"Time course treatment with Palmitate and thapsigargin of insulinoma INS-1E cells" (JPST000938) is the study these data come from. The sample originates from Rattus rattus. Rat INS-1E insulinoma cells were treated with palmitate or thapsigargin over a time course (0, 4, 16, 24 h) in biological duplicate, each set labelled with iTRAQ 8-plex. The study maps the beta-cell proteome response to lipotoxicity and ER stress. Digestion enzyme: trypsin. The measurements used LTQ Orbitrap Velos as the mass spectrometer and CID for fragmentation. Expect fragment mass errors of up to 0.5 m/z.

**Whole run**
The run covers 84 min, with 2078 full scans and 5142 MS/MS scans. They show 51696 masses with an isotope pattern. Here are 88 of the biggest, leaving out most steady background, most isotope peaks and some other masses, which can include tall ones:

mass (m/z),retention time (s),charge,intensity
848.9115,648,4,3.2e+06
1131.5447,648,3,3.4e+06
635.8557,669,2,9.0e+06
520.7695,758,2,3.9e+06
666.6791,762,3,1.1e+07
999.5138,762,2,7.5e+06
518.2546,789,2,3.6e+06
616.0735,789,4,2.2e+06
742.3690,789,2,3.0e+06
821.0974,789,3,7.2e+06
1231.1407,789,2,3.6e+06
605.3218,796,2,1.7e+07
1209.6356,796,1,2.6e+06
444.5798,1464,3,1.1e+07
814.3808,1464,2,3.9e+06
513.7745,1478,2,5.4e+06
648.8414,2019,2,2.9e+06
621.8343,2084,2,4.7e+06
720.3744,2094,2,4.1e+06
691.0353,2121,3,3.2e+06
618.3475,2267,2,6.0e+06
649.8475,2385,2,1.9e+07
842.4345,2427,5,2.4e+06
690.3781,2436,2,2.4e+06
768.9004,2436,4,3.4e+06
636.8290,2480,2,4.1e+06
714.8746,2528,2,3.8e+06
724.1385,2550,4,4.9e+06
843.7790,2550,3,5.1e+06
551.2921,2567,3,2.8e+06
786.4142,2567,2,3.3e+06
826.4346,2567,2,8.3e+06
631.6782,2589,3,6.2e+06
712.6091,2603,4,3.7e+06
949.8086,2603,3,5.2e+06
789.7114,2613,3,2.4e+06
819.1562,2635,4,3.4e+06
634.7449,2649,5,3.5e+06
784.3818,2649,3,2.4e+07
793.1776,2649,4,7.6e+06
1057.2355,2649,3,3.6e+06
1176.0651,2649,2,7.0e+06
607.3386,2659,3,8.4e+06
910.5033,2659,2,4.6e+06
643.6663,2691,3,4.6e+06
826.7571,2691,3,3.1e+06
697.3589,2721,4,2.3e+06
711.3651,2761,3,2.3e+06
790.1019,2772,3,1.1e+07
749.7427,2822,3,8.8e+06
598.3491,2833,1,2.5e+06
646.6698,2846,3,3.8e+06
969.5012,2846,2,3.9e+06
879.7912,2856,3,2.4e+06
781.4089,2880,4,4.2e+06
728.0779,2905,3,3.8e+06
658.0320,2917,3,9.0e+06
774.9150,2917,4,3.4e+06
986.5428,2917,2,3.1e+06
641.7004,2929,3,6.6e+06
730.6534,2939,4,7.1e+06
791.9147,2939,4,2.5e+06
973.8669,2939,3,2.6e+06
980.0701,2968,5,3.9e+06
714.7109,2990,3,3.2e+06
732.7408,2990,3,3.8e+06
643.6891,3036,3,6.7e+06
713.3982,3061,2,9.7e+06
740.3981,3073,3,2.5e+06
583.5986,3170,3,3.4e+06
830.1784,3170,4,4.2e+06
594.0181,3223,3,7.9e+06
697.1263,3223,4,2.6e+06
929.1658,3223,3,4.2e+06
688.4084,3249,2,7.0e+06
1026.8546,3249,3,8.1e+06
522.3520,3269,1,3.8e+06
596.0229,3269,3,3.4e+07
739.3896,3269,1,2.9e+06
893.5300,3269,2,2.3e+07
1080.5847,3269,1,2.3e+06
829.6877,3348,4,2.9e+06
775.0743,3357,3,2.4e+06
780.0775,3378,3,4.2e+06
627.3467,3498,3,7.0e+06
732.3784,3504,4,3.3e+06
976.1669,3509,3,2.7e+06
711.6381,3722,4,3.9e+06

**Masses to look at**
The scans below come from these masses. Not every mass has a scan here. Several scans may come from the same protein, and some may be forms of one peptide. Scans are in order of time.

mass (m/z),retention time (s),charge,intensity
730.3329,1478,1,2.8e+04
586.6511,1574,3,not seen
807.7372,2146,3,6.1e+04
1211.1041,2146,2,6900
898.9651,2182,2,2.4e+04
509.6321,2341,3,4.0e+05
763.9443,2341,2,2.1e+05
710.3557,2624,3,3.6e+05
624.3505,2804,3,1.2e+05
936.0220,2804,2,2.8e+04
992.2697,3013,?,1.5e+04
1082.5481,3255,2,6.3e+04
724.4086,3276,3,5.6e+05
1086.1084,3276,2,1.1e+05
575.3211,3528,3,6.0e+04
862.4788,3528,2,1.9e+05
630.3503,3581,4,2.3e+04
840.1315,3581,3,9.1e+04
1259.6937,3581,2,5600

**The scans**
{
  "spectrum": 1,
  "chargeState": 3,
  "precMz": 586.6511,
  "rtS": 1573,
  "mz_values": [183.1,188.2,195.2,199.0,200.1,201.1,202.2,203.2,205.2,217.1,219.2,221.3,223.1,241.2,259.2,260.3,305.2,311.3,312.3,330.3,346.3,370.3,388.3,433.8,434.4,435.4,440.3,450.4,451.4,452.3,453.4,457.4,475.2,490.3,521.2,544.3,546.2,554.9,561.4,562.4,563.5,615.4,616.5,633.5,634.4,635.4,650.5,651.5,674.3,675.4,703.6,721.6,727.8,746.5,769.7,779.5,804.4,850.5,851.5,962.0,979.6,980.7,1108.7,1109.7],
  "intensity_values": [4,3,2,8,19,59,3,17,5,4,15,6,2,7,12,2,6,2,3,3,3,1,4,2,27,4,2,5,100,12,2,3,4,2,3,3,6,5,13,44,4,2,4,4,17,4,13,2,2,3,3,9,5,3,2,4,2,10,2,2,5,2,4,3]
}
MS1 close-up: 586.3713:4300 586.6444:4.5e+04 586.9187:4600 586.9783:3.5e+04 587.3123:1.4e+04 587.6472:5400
Assignments:
ion	m/z
y1 +K[+304.2054]	451.4
y3 +AQ	650.5
y4 +E	779.5
b3 +[+304.2054]-ESL	634.4
b4 +S	721.6
b5 +E	850.5
b6 +E	979.6
b7 +E	1108.7
y2-H2O	561.4
y3-NH3	633.5
b3-H2O	616.5
b1 or y1-NH3	434.4
y2-NH3 or y7 2+	562.4
y1 isotope	452.3
b3 isotope	635.4
y3 isotope	651.5
b5 isotope	851.5
b6 isotope	980.7
b7 isotope	1109.7
Proposed sequence: [+304.2054]-ESLSEEEAQK[+304.2054]
Probability: 99%
Source protein: Arsenite-resistance protein 2 (Srrt, A0A8I6AM26, Rattus norvegicus)

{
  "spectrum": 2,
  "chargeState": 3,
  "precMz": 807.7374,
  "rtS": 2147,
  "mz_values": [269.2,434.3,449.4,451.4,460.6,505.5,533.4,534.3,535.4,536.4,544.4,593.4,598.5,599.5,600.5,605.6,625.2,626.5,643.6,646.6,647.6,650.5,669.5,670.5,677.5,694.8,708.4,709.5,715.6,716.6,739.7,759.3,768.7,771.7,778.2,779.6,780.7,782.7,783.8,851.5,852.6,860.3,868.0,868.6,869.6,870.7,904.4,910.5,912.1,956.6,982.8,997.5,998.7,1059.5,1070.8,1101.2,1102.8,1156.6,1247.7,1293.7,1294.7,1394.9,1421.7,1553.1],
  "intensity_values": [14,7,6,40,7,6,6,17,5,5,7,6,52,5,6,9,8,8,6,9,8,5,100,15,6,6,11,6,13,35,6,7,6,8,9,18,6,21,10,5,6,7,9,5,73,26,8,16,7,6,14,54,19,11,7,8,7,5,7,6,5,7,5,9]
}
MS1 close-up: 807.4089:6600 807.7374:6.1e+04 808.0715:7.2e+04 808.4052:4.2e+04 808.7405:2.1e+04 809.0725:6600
Assignments:
ion	m/z
y1 +K[+304.2054]	451.4
y2 +M[+15.9949]	598.5
y3 +A	669.5
y4 +L	782.7
y5 +S	869.6
y6 +L	982.8
y8 +SS	1156.6
b2 +[+304.2054]-GS	449.4
b3 +S	536.4
b4 +G	593.4
b5 +D	708.4
b7 +SD	910.5
b8 +S	997.5
y1-NH3	434.3
y5-NH3	852.6
b11-H2O	1247.7
b13-H2O	1421.7
b16-H2O 2+	868.0
y2 isotope	599.5
y3 isotope	670.5
b5 isotope	709.5
y4 isotope	783.8
y5 isotope	870.7
b8 isotope	998.7
Proposed sequence: [+304.2054]-GSSGDSDSPGNSSLSLAM[+15.9949]K[+304.2054]
Probability: 99%
Source protein: SH3 and PX domains 2A (Sh3pxd2a, A0ABK0LP68, Rattus norvegicus)

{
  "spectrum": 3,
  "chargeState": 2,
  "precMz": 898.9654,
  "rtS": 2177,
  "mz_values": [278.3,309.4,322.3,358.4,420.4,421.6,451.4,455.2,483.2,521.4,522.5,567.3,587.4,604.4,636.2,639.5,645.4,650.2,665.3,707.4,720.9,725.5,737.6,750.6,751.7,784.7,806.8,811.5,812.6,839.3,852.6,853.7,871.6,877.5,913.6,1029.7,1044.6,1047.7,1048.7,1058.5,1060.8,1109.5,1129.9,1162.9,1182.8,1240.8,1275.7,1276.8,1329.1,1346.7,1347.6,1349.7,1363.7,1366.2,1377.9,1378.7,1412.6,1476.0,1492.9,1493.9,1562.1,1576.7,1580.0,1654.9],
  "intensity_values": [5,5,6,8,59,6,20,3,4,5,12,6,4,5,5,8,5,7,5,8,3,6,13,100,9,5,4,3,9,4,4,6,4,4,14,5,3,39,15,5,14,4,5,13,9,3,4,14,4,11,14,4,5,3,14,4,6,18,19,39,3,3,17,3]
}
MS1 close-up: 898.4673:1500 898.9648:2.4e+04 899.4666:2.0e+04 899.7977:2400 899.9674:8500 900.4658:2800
Assignments:
ion	m/z
y1 +K[+304.2054]	451.4
y2 +A	522.5
y4 +SQ	737.6
y6 +YF	1047.7
y7 +D	1162.9
y8 +N	1276.8
y9 +T	1377.9
b1 +[+304.2054]-D	420.4
b2 +T	521.4
b4 +ND	750.6
b5 +Y	913.6
b6 +F	1060.8
b8 +SQ	1275.7
b9 +A	1346.7
y6-H2O	1029.7
b4 isotope	751.7
y6 isotope	1048.7
y9 isotope	1378.7
Proposed sequence: [+304.2054]-DTNDYFSQAK[+304.2054]
Probability: 99%
Source protein: tRNA (32-2'-O)-methyltransferase regulator THADA (Thada, A0ABK0L617, Rattus norvegicus)

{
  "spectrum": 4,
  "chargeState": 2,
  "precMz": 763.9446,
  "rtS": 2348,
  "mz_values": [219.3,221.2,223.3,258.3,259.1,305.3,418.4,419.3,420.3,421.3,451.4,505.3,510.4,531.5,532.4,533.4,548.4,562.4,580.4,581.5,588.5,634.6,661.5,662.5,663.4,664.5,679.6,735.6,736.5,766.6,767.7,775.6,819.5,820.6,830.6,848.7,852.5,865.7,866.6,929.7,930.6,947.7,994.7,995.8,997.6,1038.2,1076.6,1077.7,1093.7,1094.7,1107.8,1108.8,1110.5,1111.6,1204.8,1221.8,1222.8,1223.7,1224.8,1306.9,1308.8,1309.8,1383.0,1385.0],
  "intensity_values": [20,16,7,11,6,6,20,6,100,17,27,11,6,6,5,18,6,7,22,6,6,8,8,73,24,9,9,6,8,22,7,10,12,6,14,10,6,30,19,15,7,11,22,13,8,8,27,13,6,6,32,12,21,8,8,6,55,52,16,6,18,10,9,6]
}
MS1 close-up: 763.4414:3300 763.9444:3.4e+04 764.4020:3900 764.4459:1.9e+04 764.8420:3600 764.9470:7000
Assignments:
ion	m/z
y1 +K[+304.2054]	451.4
y2 +E	580.4
y3 +V	679.6
y4 +S	766.6
y5 +V	865.7
y6 +E	994.7
y7 +L	1107.8
b1 +[+304.2054]-D	420.3
b2 +L	533.4
b3 +E	662.5
b6 +VSV	947.7
b7 +E	1076.6
y2-H2O	562.4
y3-H2O	661.5
b5-H2O	830.6
b6-H2O	929.7
a2	505.3
a3	634.6
b1 isotope	421.3
y2 isotope	581.5
b3 isotope	663.4
y4 isotope	767.7
y5 isotope	866.6
b6-H2O isotope	930.6
y6 isotope	995.8
b7 isotope	1077.7
y7 isotope	1108.8
Proposed sequence: [+304.2054]-DLEVSVEK[+304.2054]
Probability: 99%
Source protein: BAG family molecular chaperone regulator 1 (Bag1, B0K019, Rattus norvegicus)

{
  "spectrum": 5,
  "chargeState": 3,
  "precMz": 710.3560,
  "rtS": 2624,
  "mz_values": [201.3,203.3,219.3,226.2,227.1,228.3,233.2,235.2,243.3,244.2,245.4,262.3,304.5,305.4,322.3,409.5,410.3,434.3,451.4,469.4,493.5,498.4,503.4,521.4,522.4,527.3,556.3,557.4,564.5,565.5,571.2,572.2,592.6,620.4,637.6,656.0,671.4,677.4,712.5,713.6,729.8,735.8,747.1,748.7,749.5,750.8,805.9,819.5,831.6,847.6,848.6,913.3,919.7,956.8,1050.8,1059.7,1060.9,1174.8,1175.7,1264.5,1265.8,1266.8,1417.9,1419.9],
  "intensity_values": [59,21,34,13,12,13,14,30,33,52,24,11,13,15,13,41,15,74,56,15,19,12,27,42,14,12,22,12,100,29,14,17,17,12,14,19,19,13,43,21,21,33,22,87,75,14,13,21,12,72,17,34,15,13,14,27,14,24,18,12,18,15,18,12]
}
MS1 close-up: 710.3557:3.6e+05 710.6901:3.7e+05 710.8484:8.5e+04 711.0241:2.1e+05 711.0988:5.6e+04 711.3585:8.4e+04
Assignments:
ion	m/z
y2 +FR	322.3
y3 +S	409.5
y4 +R	565.5
y5 +F	712.5
b1 +[+304.2054]-E	434.3
b2 +S	521.4
b3 +V	620.4
b4 +Q	748.7
b5 +V	847.6
b7 +PD	1059.7
b8 +D	1174.8
b10 +QD	1417.9
y7-H2O 2+	469.4
b2-H2O	503.4
a2	493.5
a3	592.6
y3 isotope	410.3
b2 isotope	522.4
y5 isotope	713.6
b8 isotope	1175.7
Proposed sequence: [+304.2054]-ESVQVPDDQDFRSFR
Probability: 99%
Source protein: StAR-related lipid transfer domain containing 10 (Stard10, Q5BJN1, Rattus norvegicus)

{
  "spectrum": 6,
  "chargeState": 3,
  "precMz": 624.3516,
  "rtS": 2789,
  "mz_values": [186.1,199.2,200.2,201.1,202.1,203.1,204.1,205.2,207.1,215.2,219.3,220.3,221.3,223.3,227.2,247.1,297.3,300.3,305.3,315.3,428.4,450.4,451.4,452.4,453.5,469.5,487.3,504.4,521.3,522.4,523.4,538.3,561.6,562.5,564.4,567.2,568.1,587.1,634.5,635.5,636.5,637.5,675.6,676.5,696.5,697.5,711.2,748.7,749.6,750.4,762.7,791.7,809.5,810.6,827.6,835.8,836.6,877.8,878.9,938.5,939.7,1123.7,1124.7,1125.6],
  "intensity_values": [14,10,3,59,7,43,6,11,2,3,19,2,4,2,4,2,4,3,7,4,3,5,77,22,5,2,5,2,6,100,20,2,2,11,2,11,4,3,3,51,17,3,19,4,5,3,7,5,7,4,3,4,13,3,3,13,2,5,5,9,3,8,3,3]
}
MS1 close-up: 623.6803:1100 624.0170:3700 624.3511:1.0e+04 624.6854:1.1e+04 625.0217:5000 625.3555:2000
Assignments:
ion	m/z
y1 +K[+304.2054]	451.4
y2 +A	522.4
y3 +L	635.5
y4 +L	748.7
b3 +[+304.2054]-M[+15.9949]DE	696.5
b4 +L	809.5
b5 +E	938.5
b7 2+ +GQ	562.5
b9 2+ +LL	675.6
y2-H2O	504.4
y2 isotope	523.4
y3 isotope	636.5
b3 isotope	697.5
b4 isotope	810.6
b5 isotope	939.7
Proposed sequence: [+304.2054]-M[+15.9949]DELEGQLLAK[+304.2054]
Probability: 99%
Source protein: Neuronal pentraxin receptor (Nptxr, O35764, Rattus norvegicus)

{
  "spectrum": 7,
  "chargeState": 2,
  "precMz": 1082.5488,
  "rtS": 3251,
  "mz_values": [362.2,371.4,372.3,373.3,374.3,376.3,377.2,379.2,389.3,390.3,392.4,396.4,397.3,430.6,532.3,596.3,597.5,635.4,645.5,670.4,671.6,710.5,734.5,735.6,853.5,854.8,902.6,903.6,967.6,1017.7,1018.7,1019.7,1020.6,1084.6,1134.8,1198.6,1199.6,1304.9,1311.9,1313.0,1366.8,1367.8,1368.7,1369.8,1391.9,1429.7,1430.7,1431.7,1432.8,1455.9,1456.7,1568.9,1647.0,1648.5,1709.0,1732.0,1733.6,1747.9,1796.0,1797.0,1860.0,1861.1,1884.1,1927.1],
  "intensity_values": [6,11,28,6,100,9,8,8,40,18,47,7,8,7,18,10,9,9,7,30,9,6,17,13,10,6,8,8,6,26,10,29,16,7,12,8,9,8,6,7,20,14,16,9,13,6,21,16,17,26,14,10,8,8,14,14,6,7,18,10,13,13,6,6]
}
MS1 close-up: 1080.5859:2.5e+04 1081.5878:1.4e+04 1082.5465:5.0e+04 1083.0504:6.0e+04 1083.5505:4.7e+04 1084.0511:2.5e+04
Assignments:
ion	m/z
y3 +TIR	389.3
y5 +M[+15.9949]V	635.4
y6 +V	734.5
y10	1198.6
y12 +GL	1368.7
y13 +S	1455.9
y14 +I	1568.9
b1 +[+304.2054]-S	392.4
b3 +GM[+15.9949]	596.3
b6 +ISG	853.5
b11	1430.7
y3-NH3	372.3
a14	1747.9
y3-NH3 isotope	373.3
y12 isotope	1369.8
b11 isotope	1431.7
y13 isotope	1456.7
Proposed sequence: [+304.2054]-SGM[+15.9949]ISGLDFSDVM[+15.9949]VTIR
Probability: 99%
Source protein: Electrogenic aspartate/glutamate antiporter SLC25A12, mitochondrial (Slc25a12, F1LX07, Rattus norvegicus)

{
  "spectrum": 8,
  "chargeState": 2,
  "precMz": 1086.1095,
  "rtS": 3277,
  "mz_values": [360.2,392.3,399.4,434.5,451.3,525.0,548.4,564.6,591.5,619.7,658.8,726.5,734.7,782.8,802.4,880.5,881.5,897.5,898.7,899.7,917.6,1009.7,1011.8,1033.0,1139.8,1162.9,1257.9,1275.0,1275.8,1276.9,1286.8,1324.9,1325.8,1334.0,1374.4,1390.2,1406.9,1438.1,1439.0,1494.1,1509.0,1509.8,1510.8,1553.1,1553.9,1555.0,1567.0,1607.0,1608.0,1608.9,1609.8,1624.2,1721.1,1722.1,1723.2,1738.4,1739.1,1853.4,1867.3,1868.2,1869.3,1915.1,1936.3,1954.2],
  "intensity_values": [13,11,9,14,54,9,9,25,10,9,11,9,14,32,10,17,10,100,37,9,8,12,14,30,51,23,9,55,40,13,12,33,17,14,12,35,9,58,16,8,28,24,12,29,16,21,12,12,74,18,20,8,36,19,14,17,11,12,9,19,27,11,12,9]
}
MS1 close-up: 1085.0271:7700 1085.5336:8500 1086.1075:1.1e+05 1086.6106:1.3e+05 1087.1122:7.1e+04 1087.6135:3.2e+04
Assignments:
ion	m/z
y1 +K[+304.2054]	451.3
y2 +L	564.6
y4 +AV	734.7
y7 +ANL	1033.0
y9 +LE	1275.0
y10 +D	1390.2
y11 +Y	1553.1
y12 +A	1624.2
y13 +N	1738.4
b1 +[+304.2054]-E	434.5
b2 +N	548.4
b3 +A	619.7
b4 +Y	782.8
b5 +D	897.5
b7 +LE	1139.8
b9 +AN	1324.9
b10 +L	1438.1
b11 +A	1509.0
b12 +V	1608.0
b13 +L	1721.1
y9-NH3	1257.9
y12-NH3	1607.0
b5-NH3	880.5
a3	591.5
b5-NH3 isotope	881.5
b5 isotope	898.7
y9 isotope	1275.8
b9 isotope	1325.8
b10 isotope	1439.0
b11 isotope	1509.8
y11 isotope	1553.9
b12 isotope	1608.9
b13 isotope	1722.1
Proposed sequence: [+304.2054]-ENAYDLEANLAVLK[+304.2054]
Probability: 99%
Source protein: Eukaryotic translation initiation factor 3 subunit K (Eif3k, A0A8I6AIB7, Rattus norvegicus)

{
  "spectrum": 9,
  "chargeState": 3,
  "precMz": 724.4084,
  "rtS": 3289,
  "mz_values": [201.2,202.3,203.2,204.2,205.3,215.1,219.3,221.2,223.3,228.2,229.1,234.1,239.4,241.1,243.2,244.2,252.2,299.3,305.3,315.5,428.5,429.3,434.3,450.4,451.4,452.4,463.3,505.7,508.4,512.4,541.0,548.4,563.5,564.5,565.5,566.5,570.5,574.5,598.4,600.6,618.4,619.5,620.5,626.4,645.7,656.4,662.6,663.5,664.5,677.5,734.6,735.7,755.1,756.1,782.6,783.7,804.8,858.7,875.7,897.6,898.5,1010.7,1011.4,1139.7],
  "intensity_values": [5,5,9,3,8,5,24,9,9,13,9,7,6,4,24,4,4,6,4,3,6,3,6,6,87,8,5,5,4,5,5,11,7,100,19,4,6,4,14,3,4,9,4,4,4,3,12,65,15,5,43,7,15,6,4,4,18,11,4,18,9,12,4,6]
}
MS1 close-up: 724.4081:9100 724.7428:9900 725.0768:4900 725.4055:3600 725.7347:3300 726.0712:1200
The same neutral mass as scan 8, in a different charge state and at about the same time. Shared peaks include scan 8's b2, b3, b4, b5, b7, y1, y2 and y4.
Assignments:
ion	m/z
y1 +K[+304.2054]	451.4
y2 +L	564.5
y3 +V	663.5
y4 +A	734.6
b1 +[+304.2054]-E	434.3
b2 +N	548.4
b3 +A	619.5
b4 +Y	782.6
b5 +D	897.6
b6 +L	1010.7
b7 +E	1139.7
b7 2+	570.5
b11 2+	755.1
b12 2+ +V	804.8
y1 isotope	452.4
y2 isotope	565.5
b3 isotope	620.5
y3 isotope	664.5
y4 isotope	735.7
b5 isotope	898.5
Proposed sequence: [+304.2054]-ENAYDLEANLAVLK[+304.2054]
Probability: 99%
Source protein: Eukaryotic translation initiation factor 3 subunit K (Eif3k, A0A8I6AIB7, Rattus norvegicus)

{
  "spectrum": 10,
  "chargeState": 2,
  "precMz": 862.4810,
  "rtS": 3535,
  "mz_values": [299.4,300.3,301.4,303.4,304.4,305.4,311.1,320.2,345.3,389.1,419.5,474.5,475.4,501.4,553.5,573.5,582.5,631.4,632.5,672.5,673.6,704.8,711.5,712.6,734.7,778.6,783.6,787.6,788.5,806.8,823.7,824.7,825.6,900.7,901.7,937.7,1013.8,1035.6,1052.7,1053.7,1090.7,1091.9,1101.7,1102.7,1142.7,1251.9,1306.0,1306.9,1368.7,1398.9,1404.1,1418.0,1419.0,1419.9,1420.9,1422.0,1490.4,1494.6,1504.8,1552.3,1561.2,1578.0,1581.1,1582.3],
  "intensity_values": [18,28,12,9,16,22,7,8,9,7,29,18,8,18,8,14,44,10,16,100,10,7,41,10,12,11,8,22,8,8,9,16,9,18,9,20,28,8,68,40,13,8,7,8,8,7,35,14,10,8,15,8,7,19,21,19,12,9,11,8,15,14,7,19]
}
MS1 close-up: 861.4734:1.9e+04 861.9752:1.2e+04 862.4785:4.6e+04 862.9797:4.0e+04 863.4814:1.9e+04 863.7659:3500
Assignments:
ion	m/z
y3 +AVR	345.3
y4 +E	474.5
y5 +V	573.5
y6 +V	672.5
y7 +D	787.6
y8 +L	900.7
y9 +L	1013.8
y10 +E	1142.7
y11 +Y	1306.0
b1 +[+304.2054]-N	419.5
b2 +Y	582.5
b3 +E	711.5
b4 +L	824.7
b5 +L	937.7
b6 +D	1052.7
b4-H2O	806.8
y4 isotope	475.4
y6 isotope	673.6
b3 isotope	712.6
y7 isotope	788.5
b4 isotope	825.6
y8 isotope	901.7
b6 isotope	1053.7
y11 isotope	1306.9
Proposed sequence: [+304.2054]-NYELLDVVEAVR
Probability: 99%
Source protein: RBR-type E3 ubiquitin transferase (Rnf31, E9PU29, Rattus norvegicus)

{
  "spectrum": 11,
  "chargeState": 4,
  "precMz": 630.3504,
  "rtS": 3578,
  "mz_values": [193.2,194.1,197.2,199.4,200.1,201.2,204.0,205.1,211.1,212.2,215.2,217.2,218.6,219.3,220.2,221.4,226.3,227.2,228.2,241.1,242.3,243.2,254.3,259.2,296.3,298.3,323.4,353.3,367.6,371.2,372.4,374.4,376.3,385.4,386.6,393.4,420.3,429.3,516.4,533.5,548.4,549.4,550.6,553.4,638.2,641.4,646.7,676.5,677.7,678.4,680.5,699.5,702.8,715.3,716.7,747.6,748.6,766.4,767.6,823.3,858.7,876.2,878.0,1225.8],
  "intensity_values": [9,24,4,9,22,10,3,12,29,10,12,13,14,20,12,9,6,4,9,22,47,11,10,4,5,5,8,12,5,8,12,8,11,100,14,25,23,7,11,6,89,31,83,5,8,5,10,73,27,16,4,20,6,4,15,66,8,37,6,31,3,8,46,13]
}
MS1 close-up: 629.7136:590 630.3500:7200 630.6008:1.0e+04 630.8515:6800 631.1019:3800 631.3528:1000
Assignments:
ion	m/z
y3 +PIR	385.4
y3 2+	193.2
y4 +Y	548.4
y5 +Q	676.5
y6 +A	747.6
y6 2+	374.4
y11 2+	680.5
b1 +[+304.2054]-D	420.3
b2 +I	533.5
b10 2+	766.4
y9-H2O 2+	550.6
y3 isotope	386.6
y4 isotope	549.4
y5 isotope	677.7
y6 isotope	748.6
Proposed sequence: [+304.2054]-DIILREDLEELQAQYPIR
Probability: 99%
Source protein: NADH-cytochrome b5 reductase 1 (Cyb5r1, Q5EB81, Rattus norvegicus)

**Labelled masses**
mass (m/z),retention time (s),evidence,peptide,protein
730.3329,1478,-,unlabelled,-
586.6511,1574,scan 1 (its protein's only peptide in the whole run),[+304.2054]-ESLSEEEAQK[+304.2054],Srrt (rests on one peptide)
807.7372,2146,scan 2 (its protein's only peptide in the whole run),[+304.2054]-GSSGDSDSPGNSSLSLAM[+15.9949]K[+304.2054],Sh3pxd2a (rests on one peptide)
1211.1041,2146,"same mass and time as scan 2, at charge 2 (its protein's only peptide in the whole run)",[+304.2054]-GSSGDSDSPGNSSLSLAM[+15.9949]K[+304.2054],Sh3pxd2a (rests on one peptide)
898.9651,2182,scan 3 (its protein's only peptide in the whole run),[+304.2054]-DTNDYFSQAK[+304.2054],Thada (rests on one peptide)
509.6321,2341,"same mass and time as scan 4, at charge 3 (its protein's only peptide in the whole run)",[+304.2054]-DLEVSVEK[+304.2054],Bag1 (rests on one peptide)
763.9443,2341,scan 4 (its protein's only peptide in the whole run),[+304.2054]-DLEVSVEK[+304.2054],Bag1 (rests on one peptide)
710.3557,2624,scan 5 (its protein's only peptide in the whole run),[+304.2054]-ESVQVPDDQDFRSFR,Stard10 (rests on one peptide)
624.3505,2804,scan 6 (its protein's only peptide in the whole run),[+304.2054]-M[+15.9949]DELEGQLLAK[+304.2054],Nptxr (rests on one peptide)
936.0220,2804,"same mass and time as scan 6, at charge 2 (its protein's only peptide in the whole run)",[+304.2054]-M[+15.9949]DELEGQLLAK[+304.2054],Nptxr (rests on one peptide)
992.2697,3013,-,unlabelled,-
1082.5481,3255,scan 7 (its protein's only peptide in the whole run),[+304.2054]-SGM[+15.9949]ISGLDFSDVM[+15.9949]VTIR,Slc25a12 (rests on one peptide)
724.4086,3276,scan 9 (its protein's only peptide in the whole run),[+304.2054]-ENAYDLEANLAVLK[+304.2054],Eif3k (rests on one peptide)
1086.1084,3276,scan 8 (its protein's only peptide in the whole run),[+304.2054]-ENAYDLEANLAVLK[+304.2054],Eif3k (rests on one peptide)
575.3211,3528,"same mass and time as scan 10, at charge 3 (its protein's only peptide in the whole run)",[+304.2054]-NYELLDVVEAVR,Rnf31 (rests on one peptide)
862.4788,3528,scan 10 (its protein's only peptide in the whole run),[+304.2054]-NYELLDVVEAVR,Rnf31 (rests on one peptide)
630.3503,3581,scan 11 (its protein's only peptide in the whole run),[+304.2054]-DIILREDLEELQAQYPIR,Cyb5r1 (rests on one peptide)
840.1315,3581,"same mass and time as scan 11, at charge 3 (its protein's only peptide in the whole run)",[+304.2054]-DIILREDLEELQAQYPIR,Cyb5r1 (rests on one peptide)
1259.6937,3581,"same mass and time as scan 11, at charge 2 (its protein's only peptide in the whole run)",[+304.2054]-DIILREDLEELQAQYPIR,Cyb5r1 (rests on one peptide)